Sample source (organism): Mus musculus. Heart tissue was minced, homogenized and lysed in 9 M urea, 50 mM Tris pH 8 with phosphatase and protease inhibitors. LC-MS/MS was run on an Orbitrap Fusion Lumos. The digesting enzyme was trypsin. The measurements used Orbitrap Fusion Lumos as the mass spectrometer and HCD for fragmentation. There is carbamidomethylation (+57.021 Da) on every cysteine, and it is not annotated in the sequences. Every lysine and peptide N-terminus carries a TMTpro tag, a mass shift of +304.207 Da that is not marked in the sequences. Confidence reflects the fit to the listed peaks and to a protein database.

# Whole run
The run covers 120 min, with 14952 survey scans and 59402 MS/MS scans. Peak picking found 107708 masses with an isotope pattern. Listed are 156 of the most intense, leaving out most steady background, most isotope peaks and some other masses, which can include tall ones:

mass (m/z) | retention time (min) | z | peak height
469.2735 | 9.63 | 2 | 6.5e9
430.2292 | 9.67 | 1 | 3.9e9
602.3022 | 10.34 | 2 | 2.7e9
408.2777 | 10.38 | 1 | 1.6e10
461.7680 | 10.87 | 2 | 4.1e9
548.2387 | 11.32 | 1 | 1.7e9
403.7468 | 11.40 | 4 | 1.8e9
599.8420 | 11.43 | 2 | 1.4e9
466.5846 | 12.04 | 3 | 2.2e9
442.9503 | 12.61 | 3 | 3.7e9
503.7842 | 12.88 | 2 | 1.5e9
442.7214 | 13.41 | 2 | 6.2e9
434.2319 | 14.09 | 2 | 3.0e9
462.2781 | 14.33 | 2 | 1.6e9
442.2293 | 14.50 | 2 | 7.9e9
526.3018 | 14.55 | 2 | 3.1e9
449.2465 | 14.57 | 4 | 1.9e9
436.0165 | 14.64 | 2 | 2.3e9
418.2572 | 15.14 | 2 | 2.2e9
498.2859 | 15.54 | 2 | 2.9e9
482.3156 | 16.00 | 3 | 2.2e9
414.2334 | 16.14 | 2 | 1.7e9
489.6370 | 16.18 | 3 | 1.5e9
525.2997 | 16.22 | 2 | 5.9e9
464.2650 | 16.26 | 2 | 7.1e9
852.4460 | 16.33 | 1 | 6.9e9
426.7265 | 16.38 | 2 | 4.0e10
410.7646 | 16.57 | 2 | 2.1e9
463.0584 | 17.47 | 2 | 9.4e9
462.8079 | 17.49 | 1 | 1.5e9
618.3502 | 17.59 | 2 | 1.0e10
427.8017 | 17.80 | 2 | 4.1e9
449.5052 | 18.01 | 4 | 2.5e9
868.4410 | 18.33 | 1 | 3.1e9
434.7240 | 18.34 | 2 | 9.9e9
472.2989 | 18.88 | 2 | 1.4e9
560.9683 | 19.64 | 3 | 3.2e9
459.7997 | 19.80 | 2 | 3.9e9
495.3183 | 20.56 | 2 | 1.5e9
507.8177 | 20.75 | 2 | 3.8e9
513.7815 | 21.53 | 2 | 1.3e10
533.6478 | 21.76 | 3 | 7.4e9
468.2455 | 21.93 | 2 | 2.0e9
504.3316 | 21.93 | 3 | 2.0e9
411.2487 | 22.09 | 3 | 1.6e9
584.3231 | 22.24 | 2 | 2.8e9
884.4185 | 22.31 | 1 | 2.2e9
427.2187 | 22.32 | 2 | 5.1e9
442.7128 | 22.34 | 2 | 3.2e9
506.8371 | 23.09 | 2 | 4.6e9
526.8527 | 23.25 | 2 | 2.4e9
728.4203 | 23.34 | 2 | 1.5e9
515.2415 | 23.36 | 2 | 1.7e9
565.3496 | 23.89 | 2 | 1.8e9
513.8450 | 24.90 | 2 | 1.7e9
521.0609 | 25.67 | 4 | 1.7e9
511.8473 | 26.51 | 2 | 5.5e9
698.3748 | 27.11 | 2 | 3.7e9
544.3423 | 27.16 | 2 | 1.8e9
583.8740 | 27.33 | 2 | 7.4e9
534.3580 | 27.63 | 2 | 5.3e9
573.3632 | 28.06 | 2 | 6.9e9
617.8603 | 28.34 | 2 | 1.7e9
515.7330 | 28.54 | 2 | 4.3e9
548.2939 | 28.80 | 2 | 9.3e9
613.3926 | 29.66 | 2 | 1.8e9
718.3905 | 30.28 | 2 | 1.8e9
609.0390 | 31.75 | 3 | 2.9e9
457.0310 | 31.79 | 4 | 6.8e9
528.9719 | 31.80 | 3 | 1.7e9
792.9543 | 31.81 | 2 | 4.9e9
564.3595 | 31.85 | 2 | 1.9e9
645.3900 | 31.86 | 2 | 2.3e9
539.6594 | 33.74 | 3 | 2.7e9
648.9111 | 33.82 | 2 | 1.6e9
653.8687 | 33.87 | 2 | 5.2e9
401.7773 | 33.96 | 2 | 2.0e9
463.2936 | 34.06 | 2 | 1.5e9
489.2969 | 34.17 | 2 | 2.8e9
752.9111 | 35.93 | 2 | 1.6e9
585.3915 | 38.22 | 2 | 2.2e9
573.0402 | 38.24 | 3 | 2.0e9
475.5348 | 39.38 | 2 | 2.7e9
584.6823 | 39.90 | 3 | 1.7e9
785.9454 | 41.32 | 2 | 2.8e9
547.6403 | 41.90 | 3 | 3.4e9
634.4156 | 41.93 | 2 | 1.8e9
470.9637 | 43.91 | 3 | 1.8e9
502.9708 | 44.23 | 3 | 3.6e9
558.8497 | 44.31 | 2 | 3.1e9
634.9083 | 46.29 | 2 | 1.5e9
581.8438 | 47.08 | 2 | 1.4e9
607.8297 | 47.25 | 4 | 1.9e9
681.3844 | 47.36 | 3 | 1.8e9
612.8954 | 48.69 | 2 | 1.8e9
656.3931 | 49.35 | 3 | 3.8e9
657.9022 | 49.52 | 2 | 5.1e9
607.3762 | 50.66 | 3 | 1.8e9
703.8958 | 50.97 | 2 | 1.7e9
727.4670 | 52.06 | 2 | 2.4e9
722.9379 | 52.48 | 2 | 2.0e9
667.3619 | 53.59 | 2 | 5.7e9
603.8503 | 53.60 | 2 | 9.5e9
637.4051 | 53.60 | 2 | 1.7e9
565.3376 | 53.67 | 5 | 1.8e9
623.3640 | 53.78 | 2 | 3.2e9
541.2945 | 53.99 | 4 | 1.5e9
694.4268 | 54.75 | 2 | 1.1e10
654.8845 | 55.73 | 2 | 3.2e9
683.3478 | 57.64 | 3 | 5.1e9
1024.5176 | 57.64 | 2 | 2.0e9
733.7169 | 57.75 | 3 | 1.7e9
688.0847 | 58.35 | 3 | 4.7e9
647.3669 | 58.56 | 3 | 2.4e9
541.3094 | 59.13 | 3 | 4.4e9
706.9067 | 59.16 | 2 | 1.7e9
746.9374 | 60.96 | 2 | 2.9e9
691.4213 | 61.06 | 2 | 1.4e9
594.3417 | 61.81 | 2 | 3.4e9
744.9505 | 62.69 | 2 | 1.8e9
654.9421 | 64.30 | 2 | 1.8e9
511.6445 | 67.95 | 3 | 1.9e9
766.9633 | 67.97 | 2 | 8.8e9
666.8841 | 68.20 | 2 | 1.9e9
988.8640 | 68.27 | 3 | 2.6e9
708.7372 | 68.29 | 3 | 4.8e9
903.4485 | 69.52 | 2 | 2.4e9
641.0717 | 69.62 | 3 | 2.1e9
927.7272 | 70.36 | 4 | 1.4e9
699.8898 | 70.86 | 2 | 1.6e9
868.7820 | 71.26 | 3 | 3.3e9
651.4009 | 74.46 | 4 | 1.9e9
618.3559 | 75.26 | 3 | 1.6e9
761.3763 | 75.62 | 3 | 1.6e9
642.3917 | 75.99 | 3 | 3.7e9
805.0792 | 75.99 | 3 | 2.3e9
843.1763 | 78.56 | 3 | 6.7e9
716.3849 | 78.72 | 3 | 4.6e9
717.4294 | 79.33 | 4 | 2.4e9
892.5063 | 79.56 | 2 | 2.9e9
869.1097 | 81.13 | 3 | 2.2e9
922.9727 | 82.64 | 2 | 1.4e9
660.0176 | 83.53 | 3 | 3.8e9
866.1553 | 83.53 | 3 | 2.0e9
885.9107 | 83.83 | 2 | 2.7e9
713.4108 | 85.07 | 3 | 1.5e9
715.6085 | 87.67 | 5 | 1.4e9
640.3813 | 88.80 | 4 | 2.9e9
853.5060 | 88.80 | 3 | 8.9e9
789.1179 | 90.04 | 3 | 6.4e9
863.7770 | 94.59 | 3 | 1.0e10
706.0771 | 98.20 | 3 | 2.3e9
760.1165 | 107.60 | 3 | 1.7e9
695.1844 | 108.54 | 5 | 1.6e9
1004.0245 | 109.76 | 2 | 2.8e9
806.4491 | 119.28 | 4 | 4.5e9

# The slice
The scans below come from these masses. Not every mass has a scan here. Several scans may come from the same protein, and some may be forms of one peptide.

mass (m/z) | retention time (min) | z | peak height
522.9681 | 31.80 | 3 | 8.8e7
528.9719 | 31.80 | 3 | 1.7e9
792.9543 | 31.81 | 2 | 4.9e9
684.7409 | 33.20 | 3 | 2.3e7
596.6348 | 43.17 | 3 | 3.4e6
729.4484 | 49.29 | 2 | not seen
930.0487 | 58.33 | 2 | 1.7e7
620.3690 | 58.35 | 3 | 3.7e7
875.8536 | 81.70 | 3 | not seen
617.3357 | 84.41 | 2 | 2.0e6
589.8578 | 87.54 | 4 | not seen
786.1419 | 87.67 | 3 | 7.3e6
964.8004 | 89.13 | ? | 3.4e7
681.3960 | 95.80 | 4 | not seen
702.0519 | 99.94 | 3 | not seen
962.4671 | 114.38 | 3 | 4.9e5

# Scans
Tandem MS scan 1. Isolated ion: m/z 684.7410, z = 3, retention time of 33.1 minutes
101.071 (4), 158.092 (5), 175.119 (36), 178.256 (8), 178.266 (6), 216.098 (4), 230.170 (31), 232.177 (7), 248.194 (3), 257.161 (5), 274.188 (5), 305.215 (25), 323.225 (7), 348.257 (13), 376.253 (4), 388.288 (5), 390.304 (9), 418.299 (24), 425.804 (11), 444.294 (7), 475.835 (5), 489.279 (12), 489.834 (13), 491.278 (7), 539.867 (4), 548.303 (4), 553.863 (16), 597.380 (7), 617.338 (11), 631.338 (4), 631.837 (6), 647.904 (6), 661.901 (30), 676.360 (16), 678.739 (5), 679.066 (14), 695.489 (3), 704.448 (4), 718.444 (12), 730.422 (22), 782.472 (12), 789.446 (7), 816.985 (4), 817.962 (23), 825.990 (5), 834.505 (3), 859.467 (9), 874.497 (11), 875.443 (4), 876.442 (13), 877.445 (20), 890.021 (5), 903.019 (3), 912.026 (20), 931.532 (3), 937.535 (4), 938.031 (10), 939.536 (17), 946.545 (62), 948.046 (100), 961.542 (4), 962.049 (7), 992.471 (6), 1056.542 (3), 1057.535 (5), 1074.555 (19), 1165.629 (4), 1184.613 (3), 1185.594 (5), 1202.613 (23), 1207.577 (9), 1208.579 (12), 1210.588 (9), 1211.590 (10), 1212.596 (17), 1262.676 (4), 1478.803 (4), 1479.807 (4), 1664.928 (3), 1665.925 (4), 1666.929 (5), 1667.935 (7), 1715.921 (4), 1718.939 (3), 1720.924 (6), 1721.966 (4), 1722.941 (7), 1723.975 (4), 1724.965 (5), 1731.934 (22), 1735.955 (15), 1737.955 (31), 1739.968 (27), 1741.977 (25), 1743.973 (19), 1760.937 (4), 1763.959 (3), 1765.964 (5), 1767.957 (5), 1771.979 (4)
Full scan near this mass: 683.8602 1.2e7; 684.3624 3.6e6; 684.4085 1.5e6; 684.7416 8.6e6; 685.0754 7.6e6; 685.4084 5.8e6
ID: LKQQSELQSQVR [near certain]
Ions assigned: {"y1": 175.12, "b6^2": 661.90, "tag ion": 305.22, "b1": 418.30, "y10": 1202.61, "y11^2": 817.96, "y6": 730.42, "y9": 1074.56, "b4^2": 553.86, "parent-NH3^3": 679.07, "b3^2": 489.83, "y4": 489.28, "b8^2": 782.47, "b7^2": 718.44, "b2^2": 425.80, "y5": 617.34, "y7": 859.47, "a1": 390.30, "b5^2": 597.38, "y1-NH3": 158.09, "y9-NH3": 1057.54, "y2": 274.19, "b9^2": 825.99, "parent-H2O^3": 678.74, "y10-NH3": 1185.59, "y2-NH3": 257.16, "b10^2": 890.02, "b9-H2O^2": 816.99, "Q immonium": 101.07, "y9-H2O": 1056.54, "y10-H2O": 1184.61}
Probably co-isolated: EGGQLPPGHSVQDGVLR (3+, m/z 684.04): y4 444.29, b2 491.28, b3 548.30, b4 676.36, b5 789.45

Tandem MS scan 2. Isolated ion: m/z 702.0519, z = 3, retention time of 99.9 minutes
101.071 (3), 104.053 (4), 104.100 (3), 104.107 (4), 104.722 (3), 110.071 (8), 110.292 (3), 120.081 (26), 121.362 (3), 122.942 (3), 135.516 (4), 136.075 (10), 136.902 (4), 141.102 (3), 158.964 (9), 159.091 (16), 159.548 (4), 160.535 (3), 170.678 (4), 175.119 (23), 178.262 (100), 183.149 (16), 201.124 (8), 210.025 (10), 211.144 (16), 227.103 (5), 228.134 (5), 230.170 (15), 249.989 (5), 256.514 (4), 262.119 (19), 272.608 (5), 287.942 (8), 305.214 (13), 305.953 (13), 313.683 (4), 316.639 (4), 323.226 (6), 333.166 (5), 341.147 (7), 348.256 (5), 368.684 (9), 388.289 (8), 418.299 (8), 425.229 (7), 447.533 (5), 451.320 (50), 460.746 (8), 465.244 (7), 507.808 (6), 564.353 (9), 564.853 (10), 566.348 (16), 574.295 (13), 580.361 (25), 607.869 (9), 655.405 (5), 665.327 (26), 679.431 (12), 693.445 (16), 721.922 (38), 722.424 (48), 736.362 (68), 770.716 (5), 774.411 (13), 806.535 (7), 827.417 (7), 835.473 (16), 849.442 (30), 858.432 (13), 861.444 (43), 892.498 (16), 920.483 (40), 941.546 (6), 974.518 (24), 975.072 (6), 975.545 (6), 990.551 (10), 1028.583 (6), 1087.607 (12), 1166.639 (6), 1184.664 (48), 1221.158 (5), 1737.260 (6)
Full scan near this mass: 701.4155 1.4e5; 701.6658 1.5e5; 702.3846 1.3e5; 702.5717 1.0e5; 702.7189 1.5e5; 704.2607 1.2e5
ID: CAEALAPLLSSLNVADR [near certain]
Ions assigned: {"b4": 736.36, "y11": 1184.66, "y8": 861.44, "b6": 920.48, "b5": 849.44, "b3": 665.33, "y9": 974.52, "y1": 175.12, "y7": 774.41, "y5": 574.30, "tag ion": 305.21, "y10": 1087.61, "b1": 465.24, "y11-H2O": 1166.64}

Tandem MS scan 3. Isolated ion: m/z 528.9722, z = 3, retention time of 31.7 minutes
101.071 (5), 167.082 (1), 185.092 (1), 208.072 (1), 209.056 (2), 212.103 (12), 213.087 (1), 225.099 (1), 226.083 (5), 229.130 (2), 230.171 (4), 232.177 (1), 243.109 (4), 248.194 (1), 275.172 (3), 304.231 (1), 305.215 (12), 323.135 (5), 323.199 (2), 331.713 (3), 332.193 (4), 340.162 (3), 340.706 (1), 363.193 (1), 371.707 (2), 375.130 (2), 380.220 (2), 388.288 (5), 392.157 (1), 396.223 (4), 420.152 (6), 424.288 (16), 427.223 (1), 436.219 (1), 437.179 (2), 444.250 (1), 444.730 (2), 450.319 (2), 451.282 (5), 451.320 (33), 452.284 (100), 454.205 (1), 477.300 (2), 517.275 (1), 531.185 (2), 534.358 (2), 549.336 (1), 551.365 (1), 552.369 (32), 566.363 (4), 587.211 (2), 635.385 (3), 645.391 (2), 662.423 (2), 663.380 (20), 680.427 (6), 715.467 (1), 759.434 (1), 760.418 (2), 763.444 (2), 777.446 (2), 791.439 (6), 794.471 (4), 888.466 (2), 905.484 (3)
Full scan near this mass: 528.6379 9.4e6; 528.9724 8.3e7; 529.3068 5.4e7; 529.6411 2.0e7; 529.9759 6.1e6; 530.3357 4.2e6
ID: FPNQNQTK [near certain]
Ions assigned: {"b1": 452.28, "y1": 451.32, "y2": 552.37, "b3": 663.38, "a1": 424.29, "internal PN": 212.10, "tag ion": 305.22, "y3": 680.43, "b4": 791.44, "Q immonium": 101.07, "y4": 794.47, "internal NQ": 243.11, "internal PNQ": 340.16, "a3": 635.39, "y3-H2O^2": 331.71, "b5": 905.48, "y4-NH3": 777.45, "y3-H2O": 662.42, "y2-H2O": 534.36, "a4": 763.44, "internal PNQN": 454.21, "b2": 549.34}

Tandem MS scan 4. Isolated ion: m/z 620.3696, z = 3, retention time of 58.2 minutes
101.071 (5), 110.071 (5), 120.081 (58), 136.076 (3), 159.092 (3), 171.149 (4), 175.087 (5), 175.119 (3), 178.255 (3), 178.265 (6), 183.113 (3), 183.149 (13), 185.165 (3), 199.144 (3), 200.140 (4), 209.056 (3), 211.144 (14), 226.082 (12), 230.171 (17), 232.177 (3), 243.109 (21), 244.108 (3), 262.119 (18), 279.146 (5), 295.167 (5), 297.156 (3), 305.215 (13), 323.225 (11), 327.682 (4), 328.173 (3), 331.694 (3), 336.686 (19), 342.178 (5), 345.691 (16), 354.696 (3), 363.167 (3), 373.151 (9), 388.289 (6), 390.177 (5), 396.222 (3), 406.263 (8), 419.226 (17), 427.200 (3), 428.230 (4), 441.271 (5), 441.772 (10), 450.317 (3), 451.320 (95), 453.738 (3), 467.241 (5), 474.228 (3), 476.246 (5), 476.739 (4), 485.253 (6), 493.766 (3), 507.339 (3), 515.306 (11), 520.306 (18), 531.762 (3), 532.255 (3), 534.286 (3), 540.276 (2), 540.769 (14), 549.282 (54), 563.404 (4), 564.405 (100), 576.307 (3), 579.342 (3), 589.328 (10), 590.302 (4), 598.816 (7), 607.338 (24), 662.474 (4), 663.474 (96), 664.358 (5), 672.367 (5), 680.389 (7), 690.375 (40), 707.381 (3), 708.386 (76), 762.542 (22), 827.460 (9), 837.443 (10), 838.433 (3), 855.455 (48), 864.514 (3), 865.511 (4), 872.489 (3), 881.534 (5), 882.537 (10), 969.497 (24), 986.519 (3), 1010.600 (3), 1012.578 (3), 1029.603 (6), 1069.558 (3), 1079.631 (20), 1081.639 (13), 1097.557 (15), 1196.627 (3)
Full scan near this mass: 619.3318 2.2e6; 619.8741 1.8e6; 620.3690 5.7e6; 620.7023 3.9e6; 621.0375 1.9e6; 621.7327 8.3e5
ID: TNSTFNQVVLK [near certain]
Ions assigned: {"y2": 564.41, "y3": 663.47, "y1": 451.32, "b4": 708.39, "F immonium": 120.08, "b5": 855.46, "b4-H2O": 690.38, "b6": 969.50, "b3": 607.34, "y4": 762.54, "internal NQ": 243.11, "b2": 520.31, "internal FN": 262.12, "b7": 1097.56, "tag ion": 305.22, "b3-H2O": 589.33, "b5-H2O": 837.44, "a5": 827.46, "b1": 406.26, "a4": 680.39, "Q immonium": 101.07, "internal FNQ": 390.18, "internal NQV": 342.18, "internal VV-CO": 171.15, "a7": 1069.56, "internal TFN": 363.17, "b5-NH3": 838.43, "b8": 1196.63, "internal VV": 199.14, "a3": 579.34}

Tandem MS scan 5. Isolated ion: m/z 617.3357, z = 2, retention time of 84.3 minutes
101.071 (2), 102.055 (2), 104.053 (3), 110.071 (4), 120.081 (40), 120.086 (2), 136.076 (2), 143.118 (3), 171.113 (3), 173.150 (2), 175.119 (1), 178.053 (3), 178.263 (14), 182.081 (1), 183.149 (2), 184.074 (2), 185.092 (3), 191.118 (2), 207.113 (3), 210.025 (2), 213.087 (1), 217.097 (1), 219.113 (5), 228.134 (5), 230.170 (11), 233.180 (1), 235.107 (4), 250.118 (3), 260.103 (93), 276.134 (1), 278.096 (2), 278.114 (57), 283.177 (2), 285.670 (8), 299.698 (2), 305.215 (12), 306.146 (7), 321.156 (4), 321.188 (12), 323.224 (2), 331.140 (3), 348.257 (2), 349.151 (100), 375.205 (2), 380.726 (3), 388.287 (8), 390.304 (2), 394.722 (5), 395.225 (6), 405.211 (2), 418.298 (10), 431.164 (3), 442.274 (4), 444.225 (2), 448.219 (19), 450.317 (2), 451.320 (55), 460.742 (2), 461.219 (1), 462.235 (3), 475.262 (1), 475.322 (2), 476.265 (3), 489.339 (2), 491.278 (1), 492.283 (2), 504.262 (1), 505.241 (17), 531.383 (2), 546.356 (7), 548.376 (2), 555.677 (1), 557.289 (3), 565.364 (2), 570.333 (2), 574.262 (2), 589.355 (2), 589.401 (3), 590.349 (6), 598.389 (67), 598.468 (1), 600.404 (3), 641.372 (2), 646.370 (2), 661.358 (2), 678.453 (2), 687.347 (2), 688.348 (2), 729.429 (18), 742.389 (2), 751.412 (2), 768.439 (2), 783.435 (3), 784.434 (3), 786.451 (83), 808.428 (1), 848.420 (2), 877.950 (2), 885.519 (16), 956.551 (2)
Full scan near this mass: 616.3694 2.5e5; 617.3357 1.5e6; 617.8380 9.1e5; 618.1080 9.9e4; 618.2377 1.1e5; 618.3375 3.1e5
ID: unassigned

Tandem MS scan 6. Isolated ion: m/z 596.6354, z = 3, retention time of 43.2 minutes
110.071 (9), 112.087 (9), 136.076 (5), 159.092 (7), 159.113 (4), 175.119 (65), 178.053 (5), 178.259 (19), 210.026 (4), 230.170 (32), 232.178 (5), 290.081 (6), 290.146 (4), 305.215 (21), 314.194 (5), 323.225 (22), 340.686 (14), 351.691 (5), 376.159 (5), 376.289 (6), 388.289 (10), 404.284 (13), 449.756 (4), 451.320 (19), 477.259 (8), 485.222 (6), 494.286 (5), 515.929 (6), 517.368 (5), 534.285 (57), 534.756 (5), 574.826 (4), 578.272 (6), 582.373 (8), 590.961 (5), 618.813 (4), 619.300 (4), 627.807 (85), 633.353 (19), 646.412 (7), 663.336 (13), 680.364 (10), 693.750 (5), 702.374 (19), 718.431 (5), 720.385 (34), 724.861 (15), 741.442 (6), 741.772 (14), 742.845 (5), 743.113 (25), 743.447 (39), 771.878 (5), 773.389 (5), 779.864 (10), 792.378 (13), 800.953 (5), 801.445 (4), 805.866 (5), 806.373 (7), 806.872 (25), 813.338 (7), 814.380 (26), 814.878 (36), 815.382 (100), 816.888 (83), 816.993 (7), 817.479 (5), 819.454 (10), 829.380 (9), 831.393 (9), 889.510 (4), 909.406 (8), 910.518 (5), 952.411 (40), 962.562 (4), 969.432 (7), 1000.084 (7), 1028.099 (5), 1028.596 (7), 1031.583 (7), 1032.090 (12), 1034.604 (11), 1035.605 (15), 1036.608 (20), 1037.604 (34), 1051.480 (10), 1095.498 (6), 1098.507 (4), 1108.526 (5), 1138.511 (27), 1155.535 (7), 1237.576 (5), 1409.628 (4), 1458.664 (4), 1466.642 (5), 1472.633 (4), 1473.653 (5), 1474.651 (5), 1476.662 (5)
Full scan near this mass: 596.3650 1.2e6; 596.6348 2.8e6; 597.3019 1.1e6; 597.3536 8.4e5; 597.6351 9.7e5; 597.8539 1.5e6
ID: GGDVSVCEWYRR [near certain]
Ions assigned: {"y9^2": 627.81, "y1": 175.12, "b3": 534.29, "y6-NH3": 952.41, "b5": 720.39, "y8-NH3": 1138.51, "tag ion": 305.22, "b5-H2O": 702.37, "b4": 633.35, "y4^2": 340.69, "y5-NH3": 792.38, "y4-NH3": 663.34, "b6": 819.45, "y7-NH3": 1051.48, "y4": 680.36, "R-NH3 immonium": 112.09, "y3-NH3": 477.26, "W immonium": 159.09, "y8": 1155.54, "y6": 969.43, "y8^2": 578.27, "y6^2": 485.22, "y3": 494.29, "y2-NH3": 314.19, "y9-NH3": 1237.58, "b8": 1108.53, "y7^2": 534.76, "Y immonium": 136.08, "parent-NH3^3": 590.96, "b6-H2O": 801.45, "y11-NH3": 1409.63}

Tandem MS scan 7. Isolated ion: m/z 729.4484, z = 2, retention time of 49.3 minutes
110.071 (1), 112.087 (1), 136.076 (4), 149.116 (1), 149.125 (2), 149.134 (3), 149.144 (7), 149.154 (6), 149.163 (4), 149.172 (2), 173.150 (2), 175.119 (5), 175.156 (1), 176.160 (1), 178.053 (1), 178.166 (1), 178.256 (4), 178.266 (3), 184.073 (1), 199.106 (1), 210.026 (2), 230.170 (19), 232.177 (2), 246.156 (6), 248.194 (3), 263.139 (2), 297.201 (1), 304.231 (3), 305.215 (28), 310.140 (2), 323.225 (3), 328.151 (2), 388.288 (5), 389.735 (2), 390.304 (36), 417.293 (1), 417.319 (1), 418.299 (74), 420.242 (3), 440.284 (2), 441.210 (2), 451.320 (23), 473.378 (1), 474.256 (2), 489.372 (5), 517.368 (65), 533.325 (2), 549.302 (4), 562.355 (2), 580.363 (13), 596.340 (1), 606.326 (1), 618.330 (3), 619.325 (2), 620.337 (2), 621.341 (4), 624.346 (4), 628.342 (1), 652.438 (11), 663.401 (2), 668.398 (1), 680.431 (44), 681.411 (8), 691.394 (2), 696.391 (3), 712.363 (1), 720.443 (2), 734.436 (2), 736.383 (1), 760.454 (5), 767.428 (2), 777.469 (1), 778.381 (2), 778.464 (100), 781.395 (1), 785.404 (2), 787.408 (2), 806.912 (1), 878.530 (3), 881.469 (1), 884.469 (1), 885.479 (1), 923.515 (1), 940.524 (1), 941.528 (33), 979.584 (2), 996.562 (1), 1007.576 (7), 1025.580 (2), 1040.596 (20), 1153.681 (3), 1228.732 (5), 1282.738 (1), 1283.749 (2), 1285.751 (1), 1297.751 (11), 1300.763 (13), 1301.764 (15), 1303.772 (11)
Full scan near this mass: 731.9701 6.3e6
ID: IVYPTEK [near certain]
Ions assigned: {"y4": 778.46, "b1": 418.30, "b2": 517.37, "b3": 680.43, "a1": 390.30, "y5": 941.53, "tag ion": 305.22, "y1": 451.32, "y6": 1040.60, "y2": 580.36, "a3": 652.44, "y3": 681.41, "b6": 1007.58, "a2": 489.37, "y4-H2O": 760.45, "Y immonium": 136.08, "b5": 878.53, "y4^2": 389.74, "internal PTE": 328.15, "y2-H2O": 562.36, "parent-H2O^2": 720.44, "a6": 979.58, "y3-H2O": 663.40, "internal VY": 263.14, "internal PTE-H2O": 310.14, "y5-H2O": 923.52, "internal PT": 199.11}

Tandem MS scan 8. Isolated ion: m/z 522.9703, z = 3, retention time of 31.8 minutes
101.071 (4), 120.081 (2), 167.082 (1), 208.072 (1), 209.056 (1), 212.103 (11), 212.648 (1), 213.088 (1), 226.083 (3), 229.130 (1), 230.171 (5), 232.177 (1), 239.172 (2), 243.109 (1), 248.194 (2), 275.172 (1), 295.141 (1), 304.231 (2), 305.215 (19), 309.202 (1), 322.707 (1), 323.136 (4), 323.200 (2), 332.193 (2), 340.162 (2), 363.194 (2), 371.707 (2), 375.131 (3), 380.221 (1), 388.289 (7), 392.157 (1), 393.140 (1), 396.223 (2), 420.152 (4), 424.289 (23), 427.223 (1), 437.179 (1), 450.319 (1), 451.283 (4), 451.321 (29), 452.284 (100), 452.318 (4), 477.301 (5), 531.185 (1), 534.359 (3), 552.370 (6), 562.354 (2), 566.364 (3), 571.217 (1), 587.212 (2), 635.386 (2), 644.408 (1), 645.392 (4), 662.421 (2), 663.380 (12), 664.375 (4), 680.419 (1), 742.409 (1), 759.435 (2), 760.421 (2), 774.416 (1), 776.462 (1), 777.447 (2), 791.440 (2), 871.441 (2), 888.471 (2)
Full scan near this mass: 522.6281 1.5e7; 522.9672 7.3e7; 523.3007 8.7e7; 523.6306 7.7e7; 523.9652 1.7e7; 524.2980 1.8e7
ID: unassigned

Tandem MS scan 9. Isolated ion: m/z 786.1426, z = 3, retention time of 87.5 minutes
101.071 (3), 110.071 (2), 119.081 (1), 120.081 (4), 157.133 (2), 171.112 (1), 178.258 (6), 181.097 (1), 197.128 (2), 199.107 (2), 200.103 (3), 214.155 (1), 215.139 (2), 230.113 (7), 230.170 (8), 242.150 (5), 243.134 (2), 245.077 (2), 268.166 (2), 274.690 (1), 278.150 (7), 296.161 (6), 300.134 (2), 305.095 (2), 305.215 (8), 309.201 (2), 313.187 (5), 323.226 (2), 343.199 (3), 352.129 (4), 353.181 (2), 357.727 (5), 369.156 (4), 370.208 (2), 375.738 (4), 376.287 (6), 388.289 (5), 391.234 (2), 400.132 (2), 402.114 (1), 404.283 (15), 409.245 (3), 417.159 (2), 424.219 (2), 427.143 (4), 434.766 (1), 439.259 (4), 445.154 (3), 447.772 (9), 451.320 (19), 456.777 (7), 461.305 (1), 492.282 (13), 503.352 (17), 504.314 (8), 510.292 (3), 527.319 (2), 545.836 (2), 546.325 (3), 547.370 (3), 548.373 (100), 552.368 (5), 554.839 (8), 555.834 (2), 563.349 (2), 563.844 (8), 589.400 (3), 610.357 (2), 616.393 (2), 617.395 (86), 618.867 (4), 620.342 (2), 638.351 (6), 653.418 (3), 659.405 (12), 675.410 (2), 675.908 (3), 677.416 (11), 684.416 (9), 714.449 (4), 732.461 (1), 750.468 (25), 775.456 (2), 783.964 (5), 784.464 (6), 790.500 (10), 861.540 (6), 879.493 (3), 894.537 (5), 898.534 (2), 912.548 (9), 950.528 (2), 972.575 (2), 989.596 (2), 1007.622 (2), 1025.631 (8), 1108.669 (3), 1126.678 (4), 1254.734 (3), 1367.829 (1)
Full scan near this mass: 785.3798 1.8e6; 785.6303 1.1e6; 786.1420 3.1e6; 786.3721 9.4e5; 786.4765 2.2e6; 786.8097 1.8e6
ID: VVNPPTLTQLQALEPK [near certain]
Ions assigned: {"y2": 548.37, "b3": 617.40, "y1": 451.32, "b2": 503.35, "b1": 404.28, "y3-H2O": 659.41, "y3": 677.42, "y4": 790.50, "b6": 912.55, "tag ion": 305.22, "b7": 1025.63, "internal TQ": 230.11, "internal PPT-H2O": 278.15, "internal PPTLTQ": 638.35, "y5": 861.54, "a1": 376.29, "internal PPT": 296.16, "internal QL": 242.15, "internal LQA": 313.19, "b6-H2O": 894.54, "b4": 714.45, "b8": 1126.68, "b9": 1254.73, "a3": 589.40, "Q immonium": 101.07, "internal PPTLT": 510.29, "internal QA": 200.10, "internal PPTL": 409.25, "b8-H2O": 1108.67, "internal LTQ": 343.20, "y6": 989.60, "b7-H2O": 1007.62, "y6-NH3": 972.58, "internal TL-H2O": 197.13, "internal PT": 199.11, "internal TL": 215.14, "internal QLQ": 370.21, "internal LE": 243.13, "internal QL-CO": 214.16, "y2^2": 274.69, "b10": 1367.83, "internal PT-CO": 171.11, "internal PT-H2O": 181.10}

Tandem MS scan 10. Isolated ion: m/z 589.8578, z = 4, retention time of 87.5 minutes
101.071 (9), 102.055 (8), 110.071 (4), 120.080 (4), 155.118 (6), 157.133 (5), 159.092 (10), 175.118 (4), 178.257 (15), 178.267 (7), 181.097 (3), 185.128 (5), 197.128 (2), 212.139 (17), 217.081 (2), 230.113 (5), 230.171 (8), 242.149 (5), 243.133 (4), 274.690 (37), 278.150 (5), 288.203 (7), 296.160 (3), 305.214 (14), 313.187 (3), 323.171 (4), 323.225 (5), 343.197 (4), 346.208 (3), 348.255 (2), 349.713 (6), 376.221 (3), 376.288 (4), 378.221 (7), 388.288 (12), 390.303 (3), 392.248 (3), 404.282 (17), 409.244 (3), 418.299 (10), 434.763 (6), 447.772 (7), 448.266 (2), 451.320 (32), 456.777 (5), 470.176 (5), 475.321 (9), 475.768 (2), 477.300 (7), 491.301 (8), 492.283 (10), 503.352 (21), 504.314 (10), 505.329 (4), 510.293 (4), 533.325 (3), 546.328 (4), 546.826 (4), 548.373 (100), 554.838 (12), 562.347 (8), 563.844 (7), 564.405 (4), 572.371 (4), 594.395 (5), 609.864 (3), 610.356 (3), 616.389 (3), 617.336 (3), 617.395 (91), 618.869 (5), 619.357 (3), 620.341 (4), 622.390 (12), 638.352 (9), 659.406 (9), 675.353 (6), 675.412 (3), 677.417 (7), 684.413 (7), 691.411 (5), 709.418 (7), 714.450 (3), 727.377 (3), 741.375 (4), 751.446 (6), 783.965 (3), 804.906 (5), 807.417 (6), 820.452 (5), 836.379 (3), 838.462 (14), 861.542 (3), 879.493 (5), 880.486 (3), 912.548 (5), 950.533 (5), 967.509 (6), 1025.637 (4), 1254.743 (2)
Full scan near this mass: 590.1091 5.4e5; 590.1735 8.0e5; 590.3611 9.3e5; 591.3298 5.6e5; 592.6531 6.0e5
The same neutral mass as scan 9, in a different charge state and at about the same time. Shared peaks include that scan's b6, b7, b9, y1, y2, y2^2, y3 and y5.
ID: VVNPPTLTQLQALEPK [near certain]
Ions assigned: {"y2": 548.37, "b3": 617.40, "y2^2": 274.69, "y1": 451.32, "b2": 503.35, "b1": 404.28, "tag ion": 305.21, "internal PPTLTQ": 638.35, "Q immonium": 101.07, "y3-H2O": 659.41, "E immonium": 102.06, "y3": 677.42, "internal QL": 242.15, "internal AL-CO": 157.13, "b6": 912.55, "internal TQ": 230.11, "internal PPT-H2O": 278.15, "internal AL": 185.13, "b7": 1025.64, "internal LTQ": 343.20, "a1": 376.29, "internal PPTLT": 510.29, "internal LE": 243.13, "internal LQA": 313.19, "internal PPT": 296.16, "internal PPTL": 409.24, "b4": 714.45, "y5": 861.54, "b9": 1254.74}

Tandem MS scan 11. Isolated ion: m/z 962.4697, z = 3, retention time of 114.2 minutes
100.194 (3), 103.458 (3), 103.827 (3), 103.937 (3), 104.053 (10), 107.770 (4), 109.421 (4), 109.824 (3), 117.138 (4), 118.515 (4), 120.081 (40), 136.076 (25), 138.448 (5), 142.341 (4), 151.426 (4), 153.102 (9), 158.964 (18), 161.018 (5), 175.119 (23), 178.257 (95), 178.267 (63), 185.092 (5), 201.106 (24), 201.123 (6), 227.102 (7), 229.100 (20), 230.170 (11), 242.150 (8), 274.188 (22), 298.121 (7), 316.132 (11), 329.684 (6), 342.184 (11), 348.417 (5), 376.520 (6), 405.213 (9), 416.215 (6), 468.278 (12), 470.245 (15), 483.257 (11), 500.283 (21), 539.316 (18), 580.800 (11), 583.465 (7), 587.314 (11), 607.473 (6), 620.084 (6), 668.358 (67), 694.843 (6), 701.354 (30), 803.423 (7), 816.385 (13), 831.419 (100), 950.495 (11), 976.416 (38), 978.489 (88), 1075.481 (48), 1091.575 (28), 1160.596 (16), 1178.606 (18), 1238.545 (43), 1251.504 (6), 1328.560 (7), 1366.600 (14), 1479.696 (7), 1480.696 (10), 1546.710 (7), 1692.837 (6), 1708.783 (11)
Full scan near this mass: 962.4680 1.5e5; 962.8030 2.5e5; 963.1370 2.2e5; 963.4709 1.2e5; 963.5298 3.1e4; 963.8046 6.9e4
ID: YAEYFISPMLQYVCDNSPEVR [near certain]
Ions assigned: {"b4": 831.42, "b5": 978.49, "b3": 668.36, "y9": 1075.48, "y10": 1238.55, "F immonium": 120.08, "y8": 976.42, "y6": 701.35, "b6": 1091.58, "Y immonium": 136.08, "internal PM-CO": 201.11, "y1": 175.12, "y2": 274.19, "y4": 500.28, "internal PM": 229.10, "b2": 539.32, "b7": 1178.61, "b7-H2O": 1160.60, "internal PMLQ": 470.25, "y11": 1366.60, "y7": 816.39, "b1": 468.28, "y5": 587.31, "internal SPM": 316.13, "a5": 950.50, "y4-NH3": 483.26, "internal PML": 342.18, "M immonium": 104.05, "y12+i": 1480.70, "internal LQY": 405.21, "internal LQ": 242.15, "y12": 1479.70, "a4": 803.42, "internal SPM-H2O": 298.12, "internal PE": 227.10, "internal IS": 201.12, "internal SP": 185.09}

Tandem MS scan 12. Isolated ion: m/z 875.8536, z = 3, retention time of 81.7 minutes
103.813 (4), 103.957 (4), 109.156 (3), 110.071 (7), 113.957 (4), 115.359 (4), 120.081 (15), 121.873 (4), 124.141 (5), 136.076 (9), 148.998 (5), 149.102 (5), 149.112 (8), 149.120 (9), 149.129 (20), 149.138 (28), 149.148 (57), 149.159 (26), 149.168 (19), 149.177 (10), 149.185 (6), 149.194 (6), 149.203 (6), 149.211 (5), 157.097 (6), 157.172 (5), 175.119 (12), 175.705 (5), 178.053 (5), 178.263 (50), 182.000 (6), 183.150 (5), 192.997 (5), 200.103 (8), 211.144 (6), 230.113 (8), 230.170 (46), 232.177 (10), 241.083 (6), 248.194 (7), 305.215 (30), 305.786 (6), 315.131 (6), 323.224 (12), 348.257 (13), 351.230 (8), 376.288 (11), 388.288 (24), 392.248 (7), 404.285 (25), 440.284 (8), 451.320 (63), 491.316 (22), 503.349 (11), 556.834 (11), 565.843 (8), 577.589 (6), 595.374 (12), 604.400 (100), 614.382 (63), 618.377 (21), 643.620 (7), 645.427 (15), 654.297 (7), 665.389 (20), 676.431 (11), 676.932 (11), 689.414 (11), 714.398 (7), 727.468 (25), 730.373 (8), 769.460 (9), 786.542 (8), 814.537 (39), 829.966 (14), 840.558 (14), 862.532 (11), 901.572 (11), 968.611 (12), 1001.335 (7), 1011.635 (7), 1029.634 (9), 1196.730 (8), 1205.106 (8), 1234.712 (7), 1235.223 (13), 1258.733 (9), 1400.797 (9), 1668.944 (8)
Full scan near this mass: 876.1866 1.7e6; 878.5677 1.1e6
ID: unknown

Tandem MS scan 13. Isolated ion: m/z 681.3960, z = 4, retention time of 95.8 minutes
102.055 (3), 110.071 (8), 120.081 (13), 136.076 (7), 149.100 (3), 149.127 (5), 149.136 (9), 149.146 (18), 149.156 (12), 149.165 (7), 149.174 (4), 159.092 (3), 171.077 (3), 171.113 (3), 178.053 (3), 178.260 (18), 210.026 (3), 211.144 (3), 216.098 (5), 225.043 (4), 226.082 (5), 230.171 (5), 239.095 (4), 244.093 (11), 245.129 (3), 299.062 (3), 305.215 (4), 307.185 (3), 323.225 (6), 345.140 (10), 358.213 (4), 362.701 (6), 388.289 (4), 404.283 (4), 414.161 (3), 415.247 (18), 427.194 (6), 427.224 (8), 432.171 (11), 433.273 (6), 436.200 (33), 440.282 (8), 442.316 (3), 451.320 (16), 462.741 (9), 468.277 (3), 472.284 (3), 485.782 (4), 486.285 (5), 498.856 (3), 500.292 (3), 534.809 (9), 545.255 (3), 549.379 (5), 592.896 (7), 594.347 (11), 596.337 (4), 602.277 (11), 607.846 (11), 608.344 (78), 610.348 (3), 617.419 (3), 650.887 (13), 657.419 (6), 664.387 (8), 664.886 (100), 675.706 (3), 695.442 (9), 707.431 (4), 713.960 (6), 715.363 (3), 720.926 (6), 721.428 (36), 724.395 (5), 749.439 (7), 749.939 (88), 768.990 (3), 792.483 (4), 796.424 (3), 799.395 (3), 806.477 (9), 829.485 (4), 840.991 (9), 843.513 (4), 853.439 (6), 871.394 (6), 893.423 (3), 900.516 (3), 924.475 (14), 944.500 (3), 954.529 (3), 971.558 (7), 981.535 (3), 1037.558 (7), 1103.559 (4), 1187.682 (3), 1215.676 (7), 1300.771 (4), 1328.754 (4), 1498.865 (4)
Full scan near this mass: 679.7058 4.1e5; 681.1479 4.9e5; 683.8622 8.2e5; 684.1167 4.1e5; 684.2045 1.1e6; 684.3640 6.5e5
ID: QYQEALMQLESTLKK [very likely]
Ions assigned: {"y1": 451.32, "b5": 924.48, "b6": 1037.56, "y5^2": 592.90, "Y immonium": 136.08, "y6^2": 657.42, "b4": 853.44, "y7^2": 713.96, "b1": 433.27, "y4^2": 549.38, "b3": 724.40, "y9^2": 843.51, "tag ion": 305.22, "b2": 596.34, "y2^2": 442.32, "E immonium": 102.06, "y3^2": 498.86, "y8-H2O^2": 768.99}

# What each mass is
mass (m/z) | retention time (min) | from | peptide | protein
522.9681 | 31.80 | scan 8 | unknown | -
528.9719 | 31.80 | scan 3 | FPNQNQTK | Cox6b1
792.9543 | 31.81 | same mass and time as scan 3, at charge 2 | FPNQNQTK | Cox6b1
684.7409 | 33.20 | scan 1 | LKQQSELQSQVR | Lasp1
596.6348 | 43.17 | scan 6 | GGDVSVCEWYRR | Cox6b1
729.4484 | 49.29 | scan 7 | IVYPTEK | Lasp1
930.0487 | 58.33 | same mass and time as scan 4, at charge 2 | TNSTFNQVVLK | Rpl18
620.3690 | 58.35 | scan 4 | TNSTFNQVVLK | Rpl18
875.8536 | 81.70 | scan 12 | unknown | -
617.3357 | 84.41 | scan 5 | unknown | -
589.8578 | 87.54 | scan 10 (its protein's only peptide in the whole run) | VVNPPTLTQLQALEPK | Acot8 (rests on one peptide)
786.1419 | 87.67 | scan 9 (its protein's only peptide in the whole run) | VVNPPTLTQLQALEPK | Acot8 (rests on one peptide)
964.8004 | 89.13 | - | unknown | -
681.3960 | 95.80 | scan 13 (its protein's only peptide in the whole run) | QYQEALMQLESTLKK | Cyp20a1 (rests on one peptide)
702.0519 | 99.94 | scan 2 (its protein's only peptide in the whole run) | CAEALAPLLSSLNVADR | Ankrd52 (rests on one peptide)
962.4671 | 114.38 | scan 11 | YAEYFISPMLQYVCDNSPEVR | Ipo5

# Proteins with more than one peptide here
- Scans 1 and 7: 2 peptides of LIM and SH3 domain protein 1 (Lasp1, Q61792). These scans cover residues 11-17 and 74-85 of its 263 residues.
- Scans 3 and 6: 2 peptides of Cytochrome c oxidase subunit 6B1 (Cox6b1, P56391). These scans cover residues 21-28 and 48-59 of its 86 residues.